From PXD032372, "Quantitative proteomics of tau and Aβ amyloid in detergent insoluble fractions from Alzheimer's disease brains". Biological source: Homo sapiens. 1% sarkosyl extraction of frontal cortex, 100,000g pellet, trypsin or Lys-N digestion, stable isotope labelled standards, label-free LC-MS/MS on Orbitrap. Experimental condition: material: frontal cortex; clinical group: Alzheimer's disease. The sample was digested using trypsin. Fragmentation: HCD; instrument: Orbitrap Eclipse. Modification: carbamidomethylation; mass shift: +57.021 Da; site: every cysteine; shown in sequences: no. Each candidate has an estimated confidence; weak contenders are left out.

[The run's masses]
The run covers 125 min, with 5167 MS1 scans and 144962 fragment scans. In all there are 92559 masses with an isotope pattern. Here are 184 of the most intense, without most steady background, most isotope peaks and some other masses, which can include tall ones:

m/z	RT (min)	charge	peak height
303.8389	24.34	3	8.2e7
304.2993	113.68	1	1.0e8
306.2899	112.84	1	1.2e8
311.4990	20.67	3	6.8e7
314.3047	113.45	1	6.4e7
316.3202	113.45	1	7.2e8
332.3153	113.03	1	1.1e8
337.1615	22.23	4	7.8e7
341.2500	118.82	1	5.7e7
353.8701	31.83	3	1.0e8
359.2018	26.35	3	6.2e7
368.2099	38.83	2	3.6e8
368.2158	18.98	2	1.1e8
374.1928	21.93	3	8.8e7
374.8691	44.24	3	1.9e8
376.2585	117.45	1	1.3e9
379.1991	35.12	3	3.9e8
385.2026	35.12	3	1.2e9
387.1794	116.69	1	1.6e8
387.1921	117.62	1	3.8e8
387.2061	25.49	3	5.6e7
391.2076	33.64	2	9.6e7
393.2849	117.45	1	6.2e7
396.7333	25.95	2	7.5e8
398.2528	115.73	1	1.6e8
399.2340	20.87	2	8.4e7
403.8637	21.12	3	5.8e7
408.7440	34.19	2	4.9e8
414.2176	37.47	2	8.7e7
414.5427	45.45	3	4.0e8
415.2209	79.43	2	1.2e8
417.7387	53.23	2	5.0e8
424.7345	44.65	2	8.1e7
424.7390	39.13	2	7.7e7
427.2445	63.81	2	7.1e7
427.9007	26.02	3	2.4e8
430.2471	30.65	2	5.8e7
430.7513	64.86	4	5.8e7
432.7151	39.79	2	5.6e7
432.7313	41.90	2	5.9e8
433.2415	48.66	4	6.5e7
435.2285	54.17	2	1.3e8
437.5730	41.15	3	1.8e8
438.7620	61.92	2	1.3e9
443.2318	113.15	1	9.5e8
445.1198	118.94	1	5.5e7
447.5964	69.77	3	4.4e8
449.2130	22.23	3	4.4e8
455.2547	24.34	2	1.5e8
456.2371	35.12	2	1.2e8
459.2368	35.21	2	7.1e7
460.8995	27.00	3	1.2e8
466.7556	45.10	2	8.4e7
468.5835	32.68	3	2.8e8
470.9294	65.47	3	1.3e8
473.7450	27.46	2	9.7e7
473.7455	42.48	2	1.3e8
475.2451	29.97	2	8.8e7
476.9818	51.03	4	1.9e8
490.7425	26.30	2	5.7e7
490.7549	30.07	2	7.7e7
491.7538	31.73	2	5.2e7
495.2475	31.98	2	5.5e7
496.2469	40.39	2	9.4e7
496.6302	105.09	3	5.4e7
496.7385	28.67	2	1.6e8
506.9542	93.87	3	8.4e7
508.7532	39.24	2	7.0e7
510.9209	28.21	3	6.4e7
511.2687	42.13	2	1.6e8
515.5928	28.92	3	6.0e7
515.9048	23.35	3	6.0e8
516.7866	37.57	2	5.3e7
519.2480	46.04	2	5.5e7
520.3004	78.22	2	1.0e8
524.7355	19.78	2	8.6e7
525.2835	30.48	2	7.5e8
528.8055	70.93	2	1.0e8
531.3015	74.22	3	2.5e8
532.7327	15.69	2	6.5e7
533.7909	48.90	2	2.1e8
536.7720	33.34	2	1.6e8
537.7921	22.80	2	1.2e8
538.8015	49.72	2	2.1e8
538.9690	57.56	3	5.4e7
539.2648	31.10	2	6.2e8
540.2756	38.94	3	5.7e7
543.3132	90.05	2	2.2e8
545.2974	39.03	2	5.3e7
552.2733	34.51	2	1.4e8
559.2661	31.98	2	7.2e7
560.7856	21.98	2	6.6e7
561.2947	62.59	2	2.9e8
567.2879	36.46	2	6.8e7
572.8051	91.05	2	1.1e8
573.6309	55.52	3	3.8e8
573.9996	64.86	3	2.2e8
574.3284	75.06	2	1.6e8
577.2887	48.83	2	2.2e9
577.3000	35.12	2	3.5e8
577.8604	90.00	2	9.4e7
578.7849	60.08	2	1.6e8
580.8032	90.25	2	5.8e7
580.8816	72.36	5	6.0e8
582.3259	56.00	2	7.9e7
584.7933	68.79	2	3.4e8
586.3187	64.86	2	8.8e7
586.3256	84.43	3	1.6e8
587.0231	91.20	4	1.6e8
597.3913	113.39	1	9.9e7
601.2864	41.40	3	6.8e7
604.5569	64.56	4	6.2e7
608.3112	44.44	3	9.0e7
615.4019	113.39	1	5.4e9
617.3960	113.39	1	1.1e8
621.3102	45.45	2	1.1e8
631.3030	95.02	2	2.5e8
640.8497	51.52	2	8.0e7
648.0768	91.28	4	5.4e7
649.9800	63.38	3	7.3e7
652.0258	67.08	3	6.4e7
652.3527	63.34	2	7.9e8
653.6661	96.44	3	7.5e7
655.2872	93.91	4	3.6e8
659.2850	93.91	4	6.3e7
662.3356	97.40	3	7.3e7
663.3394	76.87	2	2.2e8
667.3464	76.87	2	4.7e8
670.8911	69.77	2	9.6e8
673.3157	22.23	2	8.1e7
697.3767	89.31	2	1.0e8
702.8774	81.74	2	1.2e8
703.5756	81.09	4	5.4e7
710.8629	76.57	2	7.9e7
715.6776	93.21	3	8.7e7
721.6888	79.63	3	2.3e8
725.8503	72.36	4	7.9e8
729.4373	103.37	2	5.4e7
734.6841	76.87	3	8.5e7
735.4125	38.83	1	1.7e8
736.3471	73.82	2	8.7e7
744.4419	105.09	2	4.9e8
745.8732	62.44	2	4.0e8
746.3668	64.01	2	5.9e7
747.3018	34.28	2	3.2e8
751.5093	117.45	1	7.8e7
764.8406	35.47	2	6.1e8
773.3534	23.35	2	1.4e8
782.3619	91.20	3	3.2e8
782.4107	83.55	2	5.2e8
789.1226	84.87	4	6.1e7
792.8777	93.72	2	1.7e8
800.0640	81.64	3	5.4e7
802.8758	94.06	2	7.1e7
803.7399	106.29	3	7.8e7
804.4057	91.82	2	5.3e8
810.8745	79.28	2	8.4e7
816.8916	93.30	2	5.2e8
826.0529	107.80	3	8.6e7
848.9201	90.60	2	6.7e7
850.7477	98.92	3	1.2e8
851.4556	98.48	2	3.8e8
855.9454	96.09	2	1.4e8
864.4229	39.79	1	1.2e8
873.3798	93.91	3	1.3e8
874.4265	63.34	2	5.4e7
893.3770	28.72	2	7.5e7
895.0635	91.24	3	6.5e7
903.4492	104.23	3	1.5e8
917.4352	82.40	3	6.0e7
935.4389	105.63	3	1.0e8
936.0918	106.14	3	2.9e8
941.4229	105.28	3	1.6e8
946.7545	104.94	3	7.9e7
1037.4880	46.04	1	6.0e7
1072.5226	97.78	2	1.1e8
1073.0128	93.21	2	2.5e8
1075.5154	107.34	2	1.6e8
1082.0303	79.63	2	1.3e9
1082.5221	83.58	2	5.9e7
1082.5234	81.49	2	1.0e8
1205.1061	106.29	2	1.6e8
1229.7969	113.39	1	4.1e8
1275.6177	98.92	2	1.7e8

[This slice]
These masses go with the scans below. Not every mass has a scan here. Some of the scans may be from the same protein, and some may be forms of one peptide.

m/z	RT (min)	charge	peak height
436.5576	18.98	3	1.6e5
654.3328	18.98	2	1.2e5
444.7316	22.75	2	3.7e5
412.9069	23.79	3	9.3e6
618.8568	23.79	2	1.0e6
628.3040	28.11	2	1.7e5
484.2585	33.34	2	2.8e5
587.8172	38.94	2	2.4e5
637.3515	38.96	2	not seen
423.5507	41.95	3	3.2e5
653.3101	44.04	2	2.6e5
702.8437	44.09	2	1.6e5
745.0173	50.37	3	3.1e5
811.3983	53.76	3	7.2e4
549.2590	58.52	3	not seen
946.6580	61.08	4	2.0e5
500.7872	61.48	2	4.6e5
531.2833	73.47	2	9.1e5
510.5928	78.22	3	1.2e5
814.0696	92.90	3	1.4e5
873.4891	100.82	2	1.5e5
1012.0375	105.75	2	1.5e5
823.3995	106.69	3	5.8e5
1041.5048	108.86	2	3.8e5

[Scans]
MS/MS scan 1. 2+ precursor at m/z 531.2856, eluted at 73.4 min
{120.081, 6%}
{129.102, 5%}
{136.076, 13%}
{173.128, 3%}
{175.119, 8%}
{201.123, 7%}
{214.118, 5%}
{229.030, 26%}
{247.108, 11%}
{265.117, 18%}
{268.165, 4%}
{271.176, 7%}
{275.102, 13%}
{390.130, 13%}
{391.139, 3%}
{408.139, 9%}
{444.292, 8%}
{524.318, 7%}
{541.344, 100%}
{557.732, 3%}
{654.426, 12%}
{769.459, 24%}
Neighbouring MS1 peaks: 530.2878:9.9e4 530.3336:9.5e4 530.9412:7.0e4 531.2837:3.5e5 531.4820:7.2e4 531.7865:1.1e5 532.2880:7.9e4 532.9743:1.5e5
Peak labels: 175.119 (y1 +R), 444.292 (y4 +GLV), 541.344 (y5 +P), 271.176 (y5^2), 654.426 (y6 +I), 769.459 (y7 +D), 408.139 (b3 +EYD), 524.318 (y5-NH3), 275.102 (b2-H2O), 390.130 (b3-H2O), 265.117 (a2), 268.165 (int IPG), 136.076 (imm(Y))
Possible identities:
1. EYDIPGLVR	99%
Protein: Tyrosine-protein phosphatase non-receptor type 5 (PTPN5, P54829)

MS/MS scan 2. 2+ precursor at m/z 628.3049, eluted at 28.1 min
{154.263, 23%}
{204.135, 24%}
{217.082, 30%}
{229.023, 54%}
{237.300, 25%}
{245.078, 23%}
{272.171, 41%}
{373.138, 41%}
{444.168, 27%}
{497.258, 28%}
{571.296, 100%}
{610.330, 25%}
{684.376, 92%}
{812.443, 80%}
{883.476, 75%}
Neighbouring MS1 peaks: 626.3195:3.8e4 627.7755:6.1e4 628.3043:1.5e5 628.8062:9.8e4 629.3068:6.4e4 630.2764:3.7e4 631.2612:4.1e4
Peak labels: 272.171 (y2 +PR), 571.296 (y5 +GQN), 684.376 (y6 +L), 812.443 (y7 +Q), 883.476 (y8 +A), 245.078 (b2 +DE), 373.138 (b3 +Q), 444.168 (b4 +A), 217.082 (a2)
Possible identities:
1. DEQAQLGQNPR	99%
Protein: Calmodulin-binding transcription activator 1 (CAMTA1, Q9Y6Y1)

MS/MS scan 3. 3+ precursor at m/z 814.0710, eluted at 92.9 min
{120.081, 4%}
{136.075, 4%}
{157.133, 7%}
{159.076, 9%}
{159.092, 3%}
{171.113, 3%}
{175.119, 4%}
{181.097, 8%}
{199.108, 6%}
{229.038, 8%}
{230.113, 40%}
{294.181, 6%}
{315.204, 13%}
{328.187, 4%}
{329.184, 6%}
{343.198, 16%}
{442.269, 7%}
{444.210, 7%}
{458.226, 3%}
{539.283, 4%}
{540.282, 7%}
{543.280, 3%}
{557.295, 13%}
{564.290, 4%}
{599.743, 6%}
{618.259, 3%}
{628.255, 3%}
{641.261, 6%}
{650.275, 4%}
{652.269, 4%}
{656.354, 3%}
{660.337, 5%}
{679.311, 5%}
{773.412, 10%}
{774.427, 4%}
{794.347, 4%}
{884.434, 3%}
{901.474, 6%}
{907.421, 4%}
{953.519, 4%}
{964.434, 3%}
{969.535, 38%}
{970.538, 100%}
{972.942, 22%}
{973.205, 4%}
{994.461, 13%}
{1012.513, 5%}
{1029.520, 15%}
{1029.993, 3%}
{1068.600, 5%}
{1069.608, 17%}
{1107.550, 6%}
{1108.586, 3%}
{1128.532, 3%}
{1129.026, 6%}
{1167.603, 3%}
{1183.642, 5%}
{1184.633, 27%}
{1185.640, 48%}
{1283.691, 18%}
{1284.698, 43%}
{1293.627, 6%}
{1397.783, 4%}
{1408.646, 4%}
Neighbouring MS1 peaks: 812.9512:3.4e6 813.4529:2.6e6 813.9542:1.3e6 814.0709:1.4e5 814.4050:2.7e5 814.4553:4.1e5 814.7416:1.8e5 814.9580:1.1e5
Peak labels: 175.119 (y1 +R), 564.290 (y4 +NQF), 679.311 (y5 +D), 794.347 (y6 +D), 907.421 (y7 +L), 994.461 (y8 +S), 1107.550 (y9 +L), 1293.627 (y10 +W), 1408.646 (y11 +D), 972.942 (y16^2), 1128.532 (y19^2 +PTL), 964.434 (y16-NH3^2), 157.133 (a2), 120.081 (imm(F)), 159.092 (imm(W)), 1129.026 (y19^2 iso1)
Possible identities:
1. ALPTLPSSQHDWLSLDDNQFR	90%
Protein: Calmodulin-binding transcription activator 1 (CAMTA1, Q9Y6Y1)
Likely interfering peptide: TGAIVDVPVGEELLGR/2 at m/z 812.95, with 159.076 (b2), 230.113 (b3), 343.198 (b4), 442.269 (b5), 557.295 (b6), 773.412 (y7), 969.535 (y9), 1068.600 (y10)

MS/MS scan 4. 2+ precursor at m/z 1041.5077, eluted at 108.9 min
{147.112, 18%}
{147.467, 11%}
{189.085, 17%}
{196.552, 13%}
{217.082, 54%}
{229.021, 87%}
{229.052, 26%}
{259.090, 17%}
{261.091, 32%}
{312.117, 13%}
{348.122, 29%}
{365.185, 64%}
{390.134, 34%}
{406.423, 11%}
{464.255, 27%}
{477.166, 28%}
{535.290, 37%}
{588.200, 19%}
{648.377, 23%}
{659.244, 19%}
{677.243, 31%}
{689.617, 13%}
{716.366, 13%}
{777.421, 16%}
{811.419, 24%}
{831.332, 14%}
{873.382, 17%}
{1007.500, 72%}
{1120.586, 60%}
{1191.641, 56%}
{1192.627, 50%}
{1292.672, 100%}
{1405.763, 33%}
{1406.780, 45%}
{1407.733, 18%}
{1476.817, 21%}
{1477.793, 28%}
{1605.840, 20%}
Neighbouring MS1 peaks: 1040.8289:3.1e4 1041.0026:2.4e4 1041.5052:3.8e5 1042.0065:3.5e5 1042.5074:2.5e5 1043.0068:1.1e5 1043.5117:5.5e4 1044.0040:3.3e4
Peak labels: 147.112 (y1 +K), 365.185 (y3 +SM), 464.255 (y4 +V), 535.290 (y5 +A), 648.377 (y6 +L), 777.421 (y7 +E), 1007.500 (y9 +TE), 1120.586 (y10 +I), 1191.641 (y11 +A), 1292.672 (y12 +T), 1405.763 (y13 +L), 1476.817 (y14 +A), 1605.840 (y15 +E), 217.082 (b2 +SE), 348.122 (b3 +M), 477.166 (b4 +E), 677.243 (b6 +EA), 588.200 (b5-H2O), 659.244 (b6-H2O), 189.085 (a2), 259.090 (int EE), 261.091 (int EM), 390.134 (int EME)
Possible identities:
1. SEMEEALTAITEELAVSMK	90%
Protein: Neurofilament medium polypeptide (NEFM, P07197)

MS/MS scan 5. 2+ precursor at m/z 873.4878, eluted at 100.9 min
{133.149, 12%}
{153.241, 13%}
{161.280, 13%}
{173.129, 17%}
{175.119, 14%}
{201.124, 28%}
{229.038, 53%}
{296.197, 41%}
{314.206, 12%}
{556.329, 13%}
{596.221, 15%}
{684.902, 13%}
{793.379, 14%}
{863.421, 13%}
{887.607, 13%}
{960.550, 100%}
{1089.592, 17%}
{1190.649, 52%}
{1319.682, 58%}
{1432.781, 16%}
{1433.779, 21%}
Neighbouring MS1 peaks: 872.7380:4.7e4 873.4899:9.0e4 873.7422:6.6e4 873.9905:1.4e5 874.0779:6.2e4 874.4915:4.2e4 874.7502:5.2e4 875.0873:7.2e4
Peak labels: 175.119 (y1 +R), 960.550 (y8), 1089.592 (y9 +E), 1190.649 (y10 +T), 1319.682 (y11 +E), 1432.781 (y12 +I), 201.124 (b2 +VT), 314.206 (b3 +L), 556.329 (b5 +IE), 296.197 (b3-H2O), 173.129 (a2), 1433.779 (y12 iso1)
Possible identities:
1. VTLIETEPLAEYVIR	99%
Protein: Receptor-type tyrosine-protein phosphatase T (PTPRT, O14522)

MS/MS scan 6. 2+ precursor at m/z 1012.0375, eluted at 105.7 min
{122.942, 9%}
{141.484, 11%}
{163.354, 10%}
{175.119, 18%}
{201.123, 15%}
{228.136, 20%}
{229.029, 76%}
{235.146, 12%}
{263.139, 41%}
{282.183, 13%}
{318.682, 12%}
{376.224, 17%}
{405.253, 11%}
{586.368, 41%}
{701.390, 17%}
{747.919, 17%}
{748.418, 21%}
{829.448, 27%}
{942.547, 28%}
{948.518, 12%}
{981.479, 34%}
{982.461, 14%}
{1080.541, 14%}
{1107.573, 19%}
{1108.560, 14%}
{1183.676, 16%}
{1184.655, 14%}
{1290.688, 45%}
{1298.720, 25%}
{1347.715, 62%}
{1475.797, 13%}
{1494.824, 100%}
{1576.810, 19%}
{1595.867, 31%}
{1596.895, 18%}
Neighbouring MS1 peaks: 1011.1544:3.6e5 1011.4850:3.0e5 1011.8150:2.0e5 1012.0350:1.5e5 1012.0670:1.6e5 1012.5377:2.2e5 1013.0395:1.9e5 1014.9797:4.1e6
Peak labels: 175.119 (y1 +R), 981.479 (y8), 1080.541 (y9 +V), 1290.688 (y11 +PI), 1347.715 (y12 +G), 1576.810 (y14 +TQ), 263.139 (b2 +VY), 376.224 (b3 +I), 235.146 (a2)
Possible identities:
1. VYIATQGPIVSTVADFWR	90%
Protein: Tyrosine-protein phosphatase non-receptor type 5 (PTPN5, P54829)

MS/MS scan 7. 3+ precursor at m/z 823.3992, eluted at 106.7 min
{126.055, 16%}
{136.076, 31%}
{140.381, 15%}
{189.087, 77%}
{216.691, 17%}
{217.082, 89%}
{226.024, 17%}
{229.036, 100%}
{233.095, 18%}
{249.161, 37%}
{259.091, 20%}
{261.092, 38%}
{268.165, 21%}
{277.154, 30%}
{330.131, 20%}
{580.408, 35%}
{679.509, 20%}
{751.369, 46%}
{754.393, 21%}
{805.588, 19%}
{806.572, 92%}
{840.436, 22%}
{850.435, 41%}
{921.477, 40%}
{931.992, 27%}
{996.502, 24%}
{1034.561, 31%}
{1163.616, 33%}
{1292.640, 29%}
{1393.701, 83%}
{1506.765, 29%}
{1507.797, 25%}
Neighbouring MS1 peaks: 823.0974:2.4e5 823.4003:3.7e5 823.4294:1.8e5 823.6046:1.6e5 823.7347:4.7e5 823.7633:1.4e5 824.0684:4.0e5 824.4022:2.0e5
Compared with scan 4, the neutral mass is about 386.17 Da heavier. Shared peaks include that scan's b2. Shifted by that mass: that scan's y3 to 751.369 (y6 here), y4 to 850.435 (y7 here), y5 to 921.477 (y8 here), y6 to 1034.561 (y9 here), y7 to 1163.616 (y10 here).
Peak labels: 751.369 (y6), 850.435 (y7 +V), 921.477 (y8 +A), 1034.561 (y9 +L), 1163.616 (y10 +E), 1292.640 (y11 +E), 1393.701 (y12 +T), 1506.765 (y13 +I), 931.992 (y17^2), 996.502 (y18^2 +E), 217.082 (b2 +SE), 189.087 (a2), 233.095 (int EM-CO), 259.091 (int EE), 261.092 (int EM), 330.131 (int EEA)
Possible identities:
1. SEMEEALTAITEELAVSMKEEK	99%
Protein: Neurofilament medium polypeptide (NEFM, P07197)

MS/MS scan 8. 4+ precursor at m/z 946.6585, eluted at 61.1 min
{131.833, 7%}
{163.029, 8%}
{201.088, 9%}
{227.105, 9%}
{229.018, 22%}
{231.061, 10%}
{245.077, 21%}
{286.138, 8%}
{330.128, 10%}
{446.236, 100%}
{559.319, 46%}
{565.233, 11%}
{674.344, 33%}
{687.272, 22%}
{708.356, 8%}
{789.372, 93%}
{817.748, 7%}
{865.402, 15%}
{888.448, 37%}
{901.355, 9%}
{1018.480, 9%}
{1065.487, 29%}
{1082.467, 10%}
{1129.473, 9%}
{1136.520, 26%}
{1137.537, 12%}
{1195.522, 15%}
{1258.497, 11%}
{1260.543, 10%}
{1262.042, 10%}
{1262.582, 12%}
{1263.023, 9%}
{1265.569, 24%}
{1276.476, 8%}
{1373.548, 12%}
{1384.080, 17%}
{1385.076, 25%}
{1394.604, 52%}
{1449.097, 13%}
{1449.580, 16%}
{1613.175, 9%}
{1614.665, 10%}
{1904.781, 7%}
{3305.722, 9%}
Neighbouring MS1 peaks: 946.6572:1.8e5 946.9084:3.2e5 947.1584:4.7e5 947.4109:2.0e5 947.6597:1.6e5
Peak labels: 446.236 (y4), 559.319 (y5 +L), 674.344 (y6 +D), 789.372 (y7 +D), 888.448 (y8 +V), 1195.522 (y22^2), 286.138 (b3 +ADV), 865.402 (b8), 1065.487 (b10 +AE), 1136.520 (b11 +A), 1265.569 (b12 +E), 1394.604 (b13 +E), 1082.467 (b21^2), 1262.042 (b24^2 +EDD), 1384.080 (b26^2 +ED), 1613.175 (b30^2), 201.088 (int EA), 227.105 (int EP), 231.061 (int DD), 245.077 (int ED), 330.128 (int EAE)
Possible identities:
1. ADVLEAHEAEAEEPEAGKSEAEDDEDEVDDLPSSR	90%
Protein: Kinase suppressor of Ras 1 (KSR1, Q8IVT5)

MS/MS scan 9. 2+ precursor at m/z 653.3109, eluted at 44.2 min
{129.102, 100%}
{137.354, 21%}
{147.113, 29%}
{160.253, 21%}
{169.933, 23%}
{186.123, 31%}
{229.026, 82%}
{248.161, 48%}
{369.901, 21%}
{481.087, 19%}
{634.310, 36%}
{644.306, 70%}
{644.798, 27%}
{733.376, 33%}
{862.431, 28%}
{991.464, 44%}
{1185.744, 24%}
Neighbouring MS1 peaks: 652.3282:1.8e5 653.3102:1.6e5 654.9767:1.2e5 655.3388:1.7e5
Peak labels: 147.113 (y1 +K), 248.161 (y2 +T), 634.310 (y5 +EQE), 733.376 (y6 +V), 862.431 (y7 +E), 991.464 (y8 +E), 129.102 (y1-H2O), 644.306 (prec-H2O^2), 644.798 (prec-NH3^2), 186.123 (int GK)
Possible identities:
1. EGKEEVEQETK	99%
Protein: Neurofilament medium polypeptide (NEFM, P07197)

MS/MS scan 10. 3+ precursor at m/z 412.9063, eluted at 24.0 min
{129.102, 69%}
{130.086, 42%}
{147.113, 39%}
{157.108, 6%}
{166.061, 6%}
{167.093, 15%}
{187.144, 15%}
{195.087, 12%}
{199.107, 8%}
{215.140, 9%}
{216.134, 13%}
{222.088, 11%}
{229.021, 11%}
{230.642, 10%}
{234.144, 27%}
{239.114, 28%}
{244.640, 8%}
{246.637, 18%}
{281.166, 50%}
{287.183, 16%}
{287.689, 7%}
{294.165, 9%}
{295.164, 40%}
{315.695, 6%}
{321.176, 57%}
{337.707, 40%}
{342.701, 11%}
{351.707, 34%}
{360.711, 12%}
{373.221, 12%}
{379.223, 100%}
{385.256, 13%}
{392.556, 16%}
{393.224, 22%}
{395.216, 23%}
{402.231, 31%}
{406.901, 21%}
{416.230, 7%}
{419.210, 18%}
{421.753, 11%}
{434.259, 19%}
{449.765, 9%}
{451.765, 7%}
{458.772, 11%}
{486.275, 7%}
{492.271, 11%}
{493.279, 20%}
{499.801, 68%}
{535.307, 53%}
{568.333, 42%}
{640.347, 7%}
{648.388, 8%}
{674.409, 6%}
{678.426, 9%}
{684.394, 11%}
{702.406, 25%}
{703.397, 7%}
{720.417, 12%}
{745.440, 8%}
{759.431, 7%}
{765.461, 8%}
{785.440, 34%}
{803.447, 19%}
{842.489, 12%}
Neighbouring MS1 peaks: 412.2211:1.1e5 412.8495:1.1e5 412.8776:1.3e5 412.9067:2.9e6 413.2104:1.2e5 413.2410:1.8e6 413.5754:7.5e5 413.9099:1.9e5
Peak labels: 147.113 (y1 +K), 234.144 (y2 +S), 321.176 (y3 +S), 434.259 (y4 +I), 535.307 (y5 +T), 648.388 (y6 +I), 745.440 (y7 +P), 373.221 (y7^2), 842.489 (y8 +P), 421.753 (y8^2), 499.801 (y9^2 +R), 568.333 (y10^2 +H), 379.223 (y10^3), 239.114 (b2 +TH), 395.216 (b3 +R), 492.271 (b4 +P), 246.637 (b4^2), 295.164 (b5^2 +P), 702.406 (b6 +I), 351.707 (b6^2), 803.447 (b7 +T), 402.231 (b7^2), 458.772 (b8^2 +I), 129.102 (y1-H2O), 130.086 (y1-NH3), 216.134 (y2-H2O), 315.695 (y6-H2O^2), 684.394 (b6-H2O), 342.701 (b6-H2O^2), 785.440 (b7-H2O), 393.224 (b7-H2O^2), 449.765 (b8-H2O^2), 493.279 (b9-H2O^2), 674.409 (a6), 406.901 (prec-H2O^3), 187.144 (int IT-CO), 215.140 (int IT), 294.165 (int HR)
Possible identities:
1. THRPPITISSK	99%
Protein: Neurofilament medium polypeptide (NEFM, P07197)

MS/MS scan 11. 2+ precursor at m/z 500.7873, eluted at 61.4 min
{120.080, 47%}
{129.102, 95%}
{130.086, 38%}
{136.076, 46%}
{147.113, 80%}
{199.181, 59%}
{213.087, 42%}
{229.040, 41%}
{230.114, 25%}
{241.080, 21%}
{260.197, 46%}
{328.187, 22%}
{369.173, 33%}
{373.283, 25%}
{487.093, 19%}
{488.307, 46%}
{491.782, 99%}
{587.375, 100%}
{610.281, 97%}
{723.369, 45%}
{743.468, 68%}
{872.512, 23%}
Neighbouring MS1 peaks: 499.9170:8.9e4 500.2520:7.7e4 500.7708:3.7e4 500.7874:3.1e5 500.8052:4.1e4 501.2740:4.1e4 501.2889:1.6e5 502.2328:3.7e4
Peak labels: 147.113 (y1 +K), 260.197 (y2 +L), 373.283 (y3 +I), 488.307 (y4 +D), 587.375 (y5 +V), 743.468 (y7 +GV), 872.512 (y8 +E), 129.102 (y1-H2O), 130.086 (y1-NH3), 241.080 (b2-NH3), 610.281 (b6-H2O), 723.369 (b7-H2O), 230.114 (a2), 491.782 (prec-H2O^2), 328.187 (int VDI)
Possible identities:
1. QEGVVDILK	99%
Protein: Tyrosine-protein phosphatase non-receptor type 5 (PTPN5, P54829)

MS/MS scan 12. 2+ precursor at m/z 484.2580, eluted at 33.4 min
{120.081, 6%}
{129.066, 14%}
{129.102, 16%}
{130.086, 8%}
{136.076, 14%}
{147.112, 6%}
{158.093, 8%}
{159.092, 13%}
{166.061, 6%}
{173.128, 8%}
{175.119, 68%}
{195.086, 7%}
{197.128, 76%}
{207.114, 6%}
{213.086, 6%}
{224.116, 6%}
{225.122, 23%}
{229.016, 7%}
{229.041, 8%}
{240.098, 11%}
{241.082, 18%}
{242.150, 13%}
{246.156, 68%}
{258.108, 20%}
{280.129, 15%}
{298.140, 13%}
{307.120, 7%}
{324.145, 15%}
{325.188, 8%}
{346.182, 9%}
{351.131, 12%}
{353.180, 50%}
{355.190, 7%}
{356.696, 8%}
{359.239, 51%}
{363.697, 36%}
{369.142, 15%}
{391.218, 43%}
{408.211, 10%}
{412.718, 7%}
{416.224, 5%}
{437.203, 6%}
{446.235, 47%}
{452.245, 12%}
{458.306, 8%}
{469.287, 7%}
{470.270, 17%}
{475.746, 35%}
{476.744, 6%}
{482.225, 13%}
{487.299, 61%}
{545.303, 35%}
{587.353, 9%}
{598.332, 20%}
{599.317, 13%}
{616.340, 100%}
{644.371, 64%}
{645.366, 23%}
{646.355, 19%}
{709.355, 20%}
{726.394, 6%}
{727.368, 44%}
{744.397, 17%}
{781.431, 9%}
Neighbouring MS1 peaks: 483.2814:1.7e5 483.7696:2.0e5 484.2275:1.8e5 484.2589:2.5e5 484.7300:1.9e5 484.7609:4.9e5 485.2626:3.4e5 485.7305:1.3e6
Peak labels: 175.119 (y1 +R), 359.239 (y3 +AI), 458.306 (y4 +V), 587.353 (y5 +E), 644.371 (y6 +G), 781.431 (y7 +H), 391.218 (y7^2), 324.145 (b2 +WH), 158.093 (y1-NH3), 475.746 (prec-NH3^2), 159.092 (imm(W))
Possible identities:
1. WHGEVAIR	99%
Protein: Kinase suppressor of Ras 1 (KSR1, Q8IVT5) (or a close relative)

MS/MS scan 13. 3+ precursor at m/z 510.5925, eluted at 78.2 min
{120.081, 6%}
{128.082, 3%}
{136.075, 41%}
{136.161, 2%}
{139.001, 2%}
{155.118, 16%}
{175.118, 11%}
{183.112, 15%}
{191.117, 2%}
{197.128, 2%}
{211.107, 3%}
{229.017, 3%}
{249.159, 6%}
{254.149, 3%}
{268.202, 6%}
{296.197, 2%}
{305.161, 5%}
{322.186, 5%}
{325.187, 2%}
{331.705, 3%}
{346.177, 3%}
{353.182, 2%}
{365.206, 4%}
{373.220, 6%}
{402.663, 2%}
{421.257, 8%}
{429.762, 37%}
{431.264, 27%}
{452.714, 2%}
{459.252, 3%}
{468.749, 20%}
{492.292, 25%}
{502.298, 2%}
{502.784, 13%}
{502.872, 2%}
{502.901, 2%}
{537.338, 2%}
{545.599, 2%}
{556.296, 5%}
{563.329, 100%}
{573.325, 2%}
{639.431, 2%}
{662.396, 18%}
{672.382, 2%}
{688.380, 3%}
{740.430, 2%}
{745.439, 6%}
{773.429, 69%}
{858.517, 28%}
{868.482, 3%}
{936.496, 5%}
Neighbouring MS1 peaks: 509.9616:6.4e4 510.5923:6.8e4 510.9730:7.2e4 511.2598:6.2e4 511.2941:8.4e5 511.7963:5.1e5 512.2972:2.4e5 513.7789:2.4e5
Peak labels: 175.118 (y1 +R), 322.186 (y2 +F), 459.252 (y3 +H), 556.296 (y4 +P), 740.430 (y6 +AL), 868.482 (y7 +Q), 305.161 (y2-NH3), 191.117 (a2), 120.081 (imm(F))
Possible identities:
1. AFAEGWQALPHFR	90%
Protein: Melanoma-associated antigen E1 (MAGEE1, Q9HCI5)

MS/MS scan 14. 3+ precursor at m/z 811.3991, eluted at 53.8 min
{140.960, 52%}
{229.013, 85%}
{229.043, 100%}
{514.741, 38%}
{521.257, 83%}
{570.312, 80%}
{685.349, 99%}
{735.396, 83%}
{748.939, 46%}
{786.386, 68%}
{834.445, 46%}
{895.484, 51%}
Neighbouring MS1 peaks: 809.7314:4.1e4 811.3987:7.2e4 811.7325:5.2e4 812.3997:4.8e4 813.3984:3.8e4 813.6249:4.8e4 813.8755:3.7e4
Peak labels: 521.257 (y5), 735.396 (y7 +TI), 834.445 (y8 +V), 570.312 (b4), 786.386 (b6 +SE), 514.741 (b8^2 +NQ)
Possible identities:
1. RNWISENQEAQNQVTISASEK	90%
Protein: PEX5-related protein (PEX5L, Q8IYB4)

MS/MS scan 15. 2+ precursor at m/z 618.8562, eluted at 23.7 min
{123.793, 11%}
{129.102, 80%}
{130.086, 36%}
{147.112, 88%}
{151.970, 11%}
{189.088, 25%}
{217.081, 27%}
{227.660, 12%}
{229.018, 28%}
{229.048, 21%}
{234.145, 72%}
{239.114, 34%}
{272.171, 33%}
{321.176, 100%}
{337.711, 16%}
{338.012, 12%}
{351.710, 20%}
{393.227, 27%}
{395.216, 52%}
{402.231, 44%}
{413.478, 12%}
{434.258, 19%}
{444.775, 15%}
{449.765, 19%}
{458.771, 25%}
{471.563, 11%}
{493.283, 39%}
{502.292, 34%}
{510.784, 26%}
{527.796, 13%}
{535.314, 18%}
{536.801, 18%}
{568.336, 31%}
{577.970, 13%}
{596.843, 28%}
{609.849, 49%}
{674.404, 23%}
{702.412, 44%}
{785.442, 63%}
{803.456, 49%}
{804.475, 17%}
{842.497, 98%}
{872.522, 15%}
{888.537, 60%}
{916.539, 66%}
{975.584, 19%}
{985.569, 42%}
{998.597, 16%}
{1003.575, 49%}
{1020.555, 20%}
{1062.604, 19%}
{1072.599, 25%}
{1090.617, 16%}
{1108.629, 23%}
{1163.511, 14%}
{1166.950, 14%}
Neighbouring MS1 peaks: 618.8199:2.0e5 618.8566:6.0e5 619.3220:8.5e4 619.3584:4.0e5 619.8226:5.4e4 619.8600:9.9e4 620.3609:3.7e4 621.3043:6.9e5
The same neutral mass as scan 10, in a different charge state and at about the same time. Recurring here: scan 10's b8^2, y1, y2, y3, y4, y5, y8 and y10^2.
Peak labels: 147.112 (y1 +K), 234.145 (y2 +S), 321.176 (y3 +S), 434.258 (y4 +I), 535.314 (y5 +T), 842.497 (y8 +PPI), 998.597 (y9 +R), 568.336 (y10^2 +H), 239.114 (b2 +TH), 395.216 (b3 +R), 702.412 (b6 +PPI), 351.710 (b6^2), 803.456 (b7 +T), 402.231 (b7^2), 916.539 (b8 +I), 458.771 (b8^2), 1003.575 (b9 +S), 502.292 (b9^2), 1090.617 (b10 +S), 129.102 (y1-H2O), 130.086 (y1-NH3), 785.442 (b7-H2O), 393.227 (b7-H2O^2), 449.765 (b8-H2O^2), 985.569 (b9-H2O), 493.283 (b9-H2O^2), 1072.599 (b10-H2O), 536.801 (b10-H2O^2), 1062.604 (a10), 609.849 (prec-H2O^2)
Possible identities:
1. THRPPITISSK	99%
Protein: Neurofilament medium polypeptide (NEFM, P07197)

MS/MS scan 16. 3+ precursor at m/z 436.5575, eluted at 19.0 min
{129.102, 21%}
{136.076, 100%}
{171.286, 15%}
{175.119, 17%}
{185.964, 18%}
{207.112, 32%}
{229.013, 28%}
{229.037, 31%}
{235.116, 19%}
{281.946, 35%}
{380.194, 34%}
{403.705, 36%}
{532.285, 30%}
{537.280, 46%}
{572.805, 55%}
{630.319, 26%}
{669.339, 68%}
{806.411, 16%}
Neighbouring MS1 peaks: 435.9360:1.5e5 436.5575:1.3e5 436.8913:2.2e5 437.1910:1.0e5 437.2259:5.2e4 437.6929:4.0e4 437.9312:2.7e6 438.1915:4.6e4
Peak labels: 175.119 (y1 +R), 532.285 (y4 +QTQ), 669.339 (y5 +H), 806.411 (y6 +H), 403.705 (y6^2), 537.280 (y9^2 +GPL), 572.805 (y10^2 +A), 207.112 (a2), 136.076 (imm(Y))
Possible identities:
1. YAGPLHHQTQR	99%
Protein: ELAV-like protein 3 (ELAVL3, Q14576)

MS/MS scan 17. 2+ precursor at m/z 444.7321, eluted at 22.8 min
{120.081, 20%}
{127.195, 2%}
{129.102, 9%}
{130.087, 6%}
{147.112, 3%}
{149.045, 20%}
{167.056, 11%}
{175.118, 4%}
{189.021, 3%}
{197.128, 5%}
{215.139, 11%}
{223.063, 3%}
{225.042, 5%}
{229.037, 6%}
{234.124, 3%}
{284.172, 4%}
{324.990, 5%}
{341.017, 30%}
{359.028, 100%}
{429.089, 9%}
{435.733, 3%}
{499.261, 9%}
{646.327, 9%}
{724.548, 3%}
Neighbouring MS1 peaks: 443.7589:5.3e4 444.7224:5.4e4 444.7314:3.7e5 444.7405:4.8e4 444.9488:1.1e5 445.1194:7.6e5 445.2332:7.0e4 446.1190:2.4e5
Peak labels: 147.112 (y1 +K), 284.172 (y2 +H), 499.261 (y4 +SQ), 646.327 (y5 +F), 129.102 (y1-H2O), 130.087 (y1-NH3), 215.139 (a2), 435.733 (prec-H2O^2), 120.081 (imm(F))
Possible identities:
1. ELFSQHK	95%
Protein: Schlafen family member 5 (SLFN5, Q08AF3)

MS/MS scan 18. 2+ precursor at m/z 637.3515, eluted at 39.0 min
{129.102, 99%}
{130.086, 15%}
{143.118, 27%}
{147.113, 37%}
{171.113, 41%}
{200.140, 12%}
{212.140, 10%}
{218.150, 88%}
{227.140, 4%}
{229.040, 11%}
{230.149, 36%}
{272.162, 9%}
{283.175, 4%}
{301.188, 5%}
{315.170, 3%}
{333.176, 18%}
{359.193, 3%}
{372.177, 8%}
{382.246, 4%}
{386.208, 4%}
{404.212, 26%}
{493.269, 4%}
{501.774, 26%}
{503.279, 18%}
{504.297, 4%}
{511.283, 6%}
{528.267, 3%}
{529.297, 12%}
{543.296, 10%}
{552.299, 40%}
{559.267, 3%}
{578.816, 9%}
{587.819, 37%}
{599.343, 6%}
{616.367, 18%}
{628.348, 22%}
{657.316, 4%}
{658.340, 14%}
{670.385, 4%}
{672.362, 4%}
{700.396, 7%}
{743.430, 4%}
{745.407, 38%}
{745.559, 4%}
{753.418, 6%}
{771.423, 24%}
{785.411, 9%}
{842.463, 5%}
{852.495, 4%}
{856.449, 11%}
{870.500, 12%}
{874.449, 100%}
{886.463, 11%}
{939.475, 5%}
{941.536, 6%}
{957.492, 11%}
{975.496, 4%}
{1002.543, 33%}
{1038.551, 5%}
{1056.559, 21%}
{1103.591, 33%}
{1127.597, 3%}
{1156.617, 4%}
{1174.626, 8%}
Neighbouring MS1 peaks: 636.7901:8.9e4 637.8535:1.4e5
Peak labels: 147.113 (y1 +K), 218.150 (y2 +A), 333.176 (y3 +D), 404.212 (y4 +A), 503.279 (y5 +V), 616.367 (y6 +L), 745.407 (y7 +E), 874.449 (y8 +E), 1002.543 (y9 +K), 501.774 (y9^2), 1103.591 (y10 +T), 552.299 (y10^2), 1174.626 (y11 +A), 587.819 (y11^2), 171.113 (b2 +VA), 272.162 (b3 +T), 529.297 (b5 +KE), 658.340 (b6 +E), 771.423 (b7 +L), 870.500 (b8 +V), 941.536 (b9 +A), 1056.559 (b10 +D), 1127.597 (b11 +A), 129.102 (y1-H2O), 130.086 (y1-NH3), 200.140 (y2-H2O), 315.170 (y3-H2O), 386.208 (y4-H2O), 599.343 (y6-NH3), 856.449 (y8-H2O), 493.269 (y9-NH3^2), 543.296 (y10-H2O^2), 1156.617 (y11-H2O), 578.816 (y11-H2O^2), 382.246 (b4-H2O), 511.283 (b5-H2O), 753.418 (b7-H2O), 1038.551 (b10-H2O), 143.118 (a2), 743.430 (a7), 628.348 (prec-H2O^2), 212.140 (int TK-H2O), 230.149 (int TK), 283.175 (int ATK-H2O), 301.188 (int ATK), 359.193 (int TKE), 372.177 (int EEL)
Possible identities:
1. VATKEELVADAK	99%
Protein: Neurofilament medium polypeptide (NEFM, P07197)

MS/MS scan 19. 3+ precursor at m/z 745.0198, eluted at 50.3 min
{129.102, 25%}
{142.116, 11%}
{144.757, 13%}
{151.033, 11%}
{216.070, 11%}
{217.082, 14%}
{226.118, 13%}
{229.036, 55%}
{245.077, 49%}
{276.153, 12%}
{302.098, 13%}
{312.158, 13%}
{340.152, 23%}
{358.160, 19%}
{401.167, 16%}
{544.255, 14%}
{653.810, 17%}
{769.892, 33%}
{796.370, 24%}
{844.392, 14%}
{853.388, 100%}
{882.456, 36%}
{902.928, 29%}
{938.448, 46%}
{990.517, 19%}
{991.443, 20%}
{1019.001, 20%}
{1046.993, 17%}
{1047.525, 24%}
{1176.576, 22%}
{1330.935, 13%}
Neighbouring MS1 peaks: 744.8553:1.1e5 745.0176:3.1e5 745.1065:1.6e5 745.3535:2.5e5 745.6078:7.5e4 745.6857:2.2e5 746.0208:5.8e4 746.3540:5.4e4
Peak labels: 991.443 (y8), 1176.576 (y10 +GK), 853.388 (y15^2), 902.928 (y16^2 +V), 938.448 (y17^2 +A), 245.077 (b2 +ED), 358.160 (b3 +I), 129.102 (y1-H2O), 844.392 (y7-H2O), 340.152 (b3-H2O), 217.082 (a2), 302.098 (int N[Deamidated]GE), 401.167 (int VN[Deamidated]GE)
Possible identities:
1. EDIAVN[Deamidated]GEVEGKEEVEQETK	30%
Protein: Neurofilament medium polypeptide (NEFM, P07197), if the peptide is right

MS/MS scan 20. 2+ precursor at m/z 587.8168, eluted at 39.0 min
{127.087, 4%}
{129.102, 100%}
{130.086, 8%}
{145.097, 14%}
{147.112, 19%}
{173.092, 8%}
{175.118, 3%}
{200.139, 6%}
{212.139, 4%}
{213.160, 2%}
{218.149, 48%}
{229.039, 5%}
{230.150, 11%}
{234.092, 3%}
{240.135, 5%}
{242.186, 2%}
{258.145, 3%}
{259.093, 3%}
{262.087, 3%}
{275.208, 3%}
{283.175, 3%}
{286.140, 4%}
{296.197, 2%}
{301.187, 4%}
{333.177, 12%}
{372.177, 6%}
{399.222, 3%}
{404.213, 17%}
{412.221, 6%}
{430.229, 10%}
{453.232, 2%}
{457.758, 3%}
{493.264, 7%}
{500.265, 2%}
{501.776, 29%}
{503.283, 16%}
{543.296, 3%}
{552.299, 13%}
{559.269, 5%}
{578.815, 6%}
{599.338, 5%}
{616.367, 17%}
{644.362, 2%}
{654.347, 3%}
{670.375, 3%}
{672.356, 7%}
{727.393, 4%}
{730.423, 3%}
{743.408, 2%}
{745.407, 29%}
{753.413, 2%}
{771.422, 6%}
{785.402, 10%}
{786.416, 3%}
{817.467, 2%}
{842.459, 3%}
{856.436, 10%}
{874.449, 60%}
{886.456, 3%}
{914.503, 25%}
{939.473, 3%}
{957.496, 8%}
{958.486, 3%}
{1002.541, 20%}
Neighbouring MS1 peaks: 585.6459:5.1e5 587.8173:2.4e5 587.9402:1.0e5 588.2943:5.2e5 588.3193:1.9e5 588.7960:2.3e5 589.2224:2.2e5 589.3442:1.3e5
Compared with scan 18, this peptide measures about 99.07 Da lighter. Recurring here: scan 18's y4, y5, y6, y7, y8, y9, y9^2 and y10^2. Moved by the same mass: scan 18's b3 to 173.092 (b2 here), b5 to 430.229 (b4 here), b6 to 559.269 (b5 here), b7 to 672.356 (b6 here), b8 to 771.422 (b7 here).
Peak labels: 147.112 (y1 +K), 218.149 (y2 +A), 333.177 (y3 +D), 404.213 (y4 +A), 503.283 (y5 +V), 616.367 (y6 +L), 745.407 (y7 +E), 874.449 (y8 +E), 1002.541 (y9 +K), 501.776 (y9^2), 552.299 (y10^2 +T), 173.092 (b2 +AT), 301.187 (b3 +K), 430.229 (b4 +E), 559.269 (b5 +E), 672.356 (b6 +L), 771.422 (b7 +V), 842.459 (b8 +A), 957.496 (b9 +D), 129.102 (y1-H2O), 130.086 (y1-NH3), 200.139 (y2-H2O), 599.338 (y6-NH3), 727.393 (y7-H2O), 856.436 (y8-H2O), 493.264 (y9-NH3^2), 543.296 (y10-H2O^2), 283.175 (b3-H2O), 412.221 (b4-H2O), 654.347 (b6-H2O), 753.413 (b7-H2O), 939.473 (b9-H2O), 145.097 (a2), 644.362 (a6), 578.815 (prec-H2O^2), 212.139 (int TK-H2O), 213.160 (int LV), 230.150 (int TK), 240.135 (int KE-H2O), 258.145 (int KE), 259.093 (int EE), 286.140 (int VAD), 372.177 (int EEL), 399.222 (int LVAD)
Possible identities:
1. ATKEELVADAK	99%
Protein: Neurofilament medium polypeptide (NEFM, P07197)

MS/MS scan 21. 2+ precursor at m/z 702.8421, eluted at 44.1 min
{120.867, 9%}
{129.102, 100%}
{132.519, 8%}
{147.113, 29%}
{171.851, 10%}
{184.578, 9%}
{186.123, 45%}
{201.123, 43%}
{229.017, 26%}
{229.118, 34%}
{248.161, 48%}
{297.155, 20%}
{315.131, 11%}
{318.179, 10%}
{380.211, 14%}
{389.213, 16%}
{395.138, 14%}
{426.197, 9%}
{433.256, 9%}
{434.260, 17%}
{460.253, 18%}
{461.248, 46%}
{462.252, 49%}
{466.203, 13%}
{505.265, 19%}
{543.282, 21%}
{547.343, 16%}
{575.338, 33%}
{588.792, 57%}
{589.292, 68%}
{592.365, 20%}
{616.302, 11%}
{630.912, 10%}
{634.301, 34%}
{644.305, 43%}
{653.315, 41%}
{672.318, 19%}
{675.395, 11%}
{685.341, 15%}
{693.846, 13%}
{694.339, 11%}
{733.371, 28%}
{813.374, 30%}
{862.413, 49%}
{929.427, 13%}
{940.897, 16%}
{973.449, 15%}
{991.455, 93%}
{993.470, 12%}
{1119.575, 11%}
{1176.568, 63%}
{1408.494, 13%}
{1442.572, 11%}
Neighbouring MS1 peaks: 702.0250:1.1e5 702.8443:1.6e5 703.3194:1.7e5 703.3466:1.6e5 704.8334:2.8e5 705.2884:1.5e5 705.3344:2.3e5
Compared with scan 9, this peptide measures about 99.06 Da heavier. The peaks in common include scan 9's y1, y2, y5, y6, y7 and y8.
Peak labels: 147.113 (y1 +K), 248.161 (y2 +T), 505.265 (y4 +QE), 634.301 (y5 +E), 733.371 (y6 +V), 862.413 (y7 +E), 991.455 (y8 +E), 1176.568 (y10 +GK), 588.792 (y10^2), 653.315 (y11^2 +E), 229.118 (b2 +VE), 543.282 (b5 +GKE), 672.318 (b6 +E), 129.102 (y1-H2O), 616.302 (y5-H2O), 973.449 (y8-H2O), 644.305 (y11-H2O^2), 201.123 (a2), 693.846 (prec-H2O^2), 694.339 (prec-NH3^2), 186.123 (int GK), 589.292 (y10^2 iso1)
Possible identities:
1. VEGKEEVEQETK	99%
Protein: Neurofilament medium polypeptide (NEFM, P07197)

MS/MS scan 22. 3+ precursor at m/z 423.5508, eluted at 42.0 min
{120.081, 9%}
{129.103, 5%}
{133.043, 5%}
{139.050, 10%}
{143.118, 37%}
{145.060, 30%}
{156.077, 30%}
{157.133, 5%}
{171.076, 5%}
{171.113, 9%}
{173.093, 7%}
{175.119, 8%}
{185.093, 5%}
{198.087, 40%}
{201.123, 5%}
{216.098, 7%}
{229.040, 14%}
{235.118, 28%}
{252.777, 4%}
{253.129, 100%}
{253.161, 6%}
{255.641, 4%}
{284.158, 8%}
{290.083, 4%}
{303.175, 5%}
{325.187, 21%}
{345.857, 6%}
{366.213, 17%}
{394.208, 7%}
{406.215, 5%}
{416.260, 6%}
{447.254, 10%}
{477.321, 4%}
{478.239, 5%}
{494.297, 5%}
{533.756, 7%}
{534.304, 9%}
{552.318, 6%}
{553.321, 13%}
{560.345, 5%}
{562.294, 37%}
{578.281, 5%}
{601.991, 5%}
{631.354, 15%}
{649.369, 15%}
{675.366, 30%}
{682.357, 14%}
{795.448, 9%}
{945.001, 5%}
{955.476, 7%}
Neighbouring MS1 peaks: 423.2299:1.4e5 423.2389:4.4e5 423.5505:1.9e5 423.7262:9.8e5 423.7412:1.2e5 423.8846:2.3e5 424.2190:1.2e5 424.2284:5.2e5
Peak labels: 175.119 (y1 +R), 303.175 (y2 +Q), 416.260 (y3 +L), 553.321 (y4 +H), 682.357 (y5 +E), 795.448 (y6 +L), 955.476 (y7 +C), 478.239 (y7^2), 578.281 (y9^2 +AE), 533.756 (y8-H2O^2), 157.133 (a2), 133.043 (imm(C(cam)))
Possible identities:
1. LAECLEHLQR	90%
Protein: Calmodulin-binding transcription activator 1 (CAMTA1, Q9Y6Y1)

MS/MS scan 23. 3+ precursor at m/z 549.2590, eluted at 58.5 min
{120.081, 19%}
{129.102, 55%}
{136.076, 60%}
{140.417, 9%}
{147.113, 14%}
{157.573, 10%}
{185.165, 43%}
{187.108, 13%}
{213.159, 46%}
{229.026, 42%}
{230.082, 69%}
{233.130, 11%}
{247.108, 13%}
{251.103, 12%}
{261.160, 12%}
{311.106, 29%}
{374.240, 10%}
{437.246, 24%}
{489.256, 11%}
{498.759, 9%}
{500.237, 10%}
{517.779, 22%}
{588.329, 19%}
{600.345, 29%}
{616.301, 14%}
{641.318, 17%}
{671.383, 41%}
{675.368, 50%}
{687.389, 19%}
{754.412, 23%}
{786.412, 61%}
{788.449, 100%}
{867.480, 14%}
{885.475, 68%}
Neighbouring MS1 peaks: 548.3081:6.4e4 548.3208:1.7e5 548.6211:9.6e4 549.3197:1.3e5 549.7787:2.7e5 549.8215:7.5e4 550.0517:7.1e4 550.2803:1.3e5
Peak labels: no ion series assigned
Possible identities: unassigned

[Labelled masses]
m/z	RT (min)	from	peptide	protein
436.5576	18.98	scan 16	YAGPLHHQTQR	ELAVL3
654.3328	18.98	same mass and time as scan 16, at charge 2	YAGPLHHQTQR	ELAVL3
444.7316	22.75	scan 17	ELFSQHK	SLFN5
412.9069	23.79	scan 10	THRPPITISSK	NEFM
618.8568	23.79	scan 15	THRPPITISSK	NEFM
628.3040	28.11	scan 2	DEQAQLGQNPR	CAMTA1
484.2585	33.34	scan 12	WHGEVAIR	KSR1 (or a close relative)
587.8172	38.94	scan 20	ATKEELVADAK	NEFM
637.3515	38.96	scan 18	VATKEELVADAK	NEFM
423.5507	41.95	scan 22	LAECLEHLQR	CAMTA1
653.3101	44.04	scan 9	EGKEEVEQETK	NEFM
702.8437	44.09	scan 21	VEGKEEVEQETK	NEFM
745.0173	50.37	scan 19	EDIAVN[Deamidated]GEVEGKEEVEQETK (only a guess)	NEFM, if the peptide is right
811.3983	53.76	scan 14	RNWISENQEAQNQVTISASEK	PEX5L
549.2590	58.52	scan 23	unassigned	-
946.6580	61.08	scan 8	ADVLEAHEAEAEEPEAGKSEAEDDEDEVDDLPSSR	KSR1
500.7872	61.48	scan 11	QEGVVDILK	PTPN5
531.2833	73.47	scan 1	EYDIPGLVR	PTPN5
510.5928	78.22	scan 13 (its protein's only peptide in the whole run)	AFAEGWQALPHFR	MAGEE1 (rests on one peptide)
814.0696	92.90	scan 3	ALPTLPSSQHDWLSLDDNQFR	CAMTA1
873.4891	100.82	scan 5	VTLIETEPLAEYVIR	PTPRT
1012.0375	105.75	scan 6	VYIATQGPIVSTVADFWR	PTPN5
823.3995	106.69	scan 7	SEMEEALTAITEELAVSMKEEK	NEFM
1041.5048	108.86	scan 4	SEMEEALTAITEELAVSMK	NEFM

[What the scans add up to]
- Scans 1, 6 and 11: 3 peptides of Tyrosine-protein phosphatase non-receptor type 5 (PTPN5, P54829). These scans cover residues 316-324, 368-385 and 518-526 of its 565 residues.
- Scans 2, 3 and 22: 3 peptides of Calmodulin-binding transcription activator 1 (CAMTA1, Q9Y6Y1). These scans cover residues 956-976 and 1159-1179 of its 1673 residues.
- Scans 4, 7, 9, 10, 15, 18, 20 and 21: 7 peptides of Neurofilament medium polypeptide (NEFM, P07197). These scans cover residues 425-435, 467-488, 595-606 and 806-817 of its 916 residues. Scan 19 may belong here too.
- Scans 8 and 12: 2 peptides of Kinase suppressor of Ras 1 (KSR1, Q8IVT5). These scans cover residues 551-585 and 632-639 of its 923 residues. 1 of the peptides could also come from a close relative.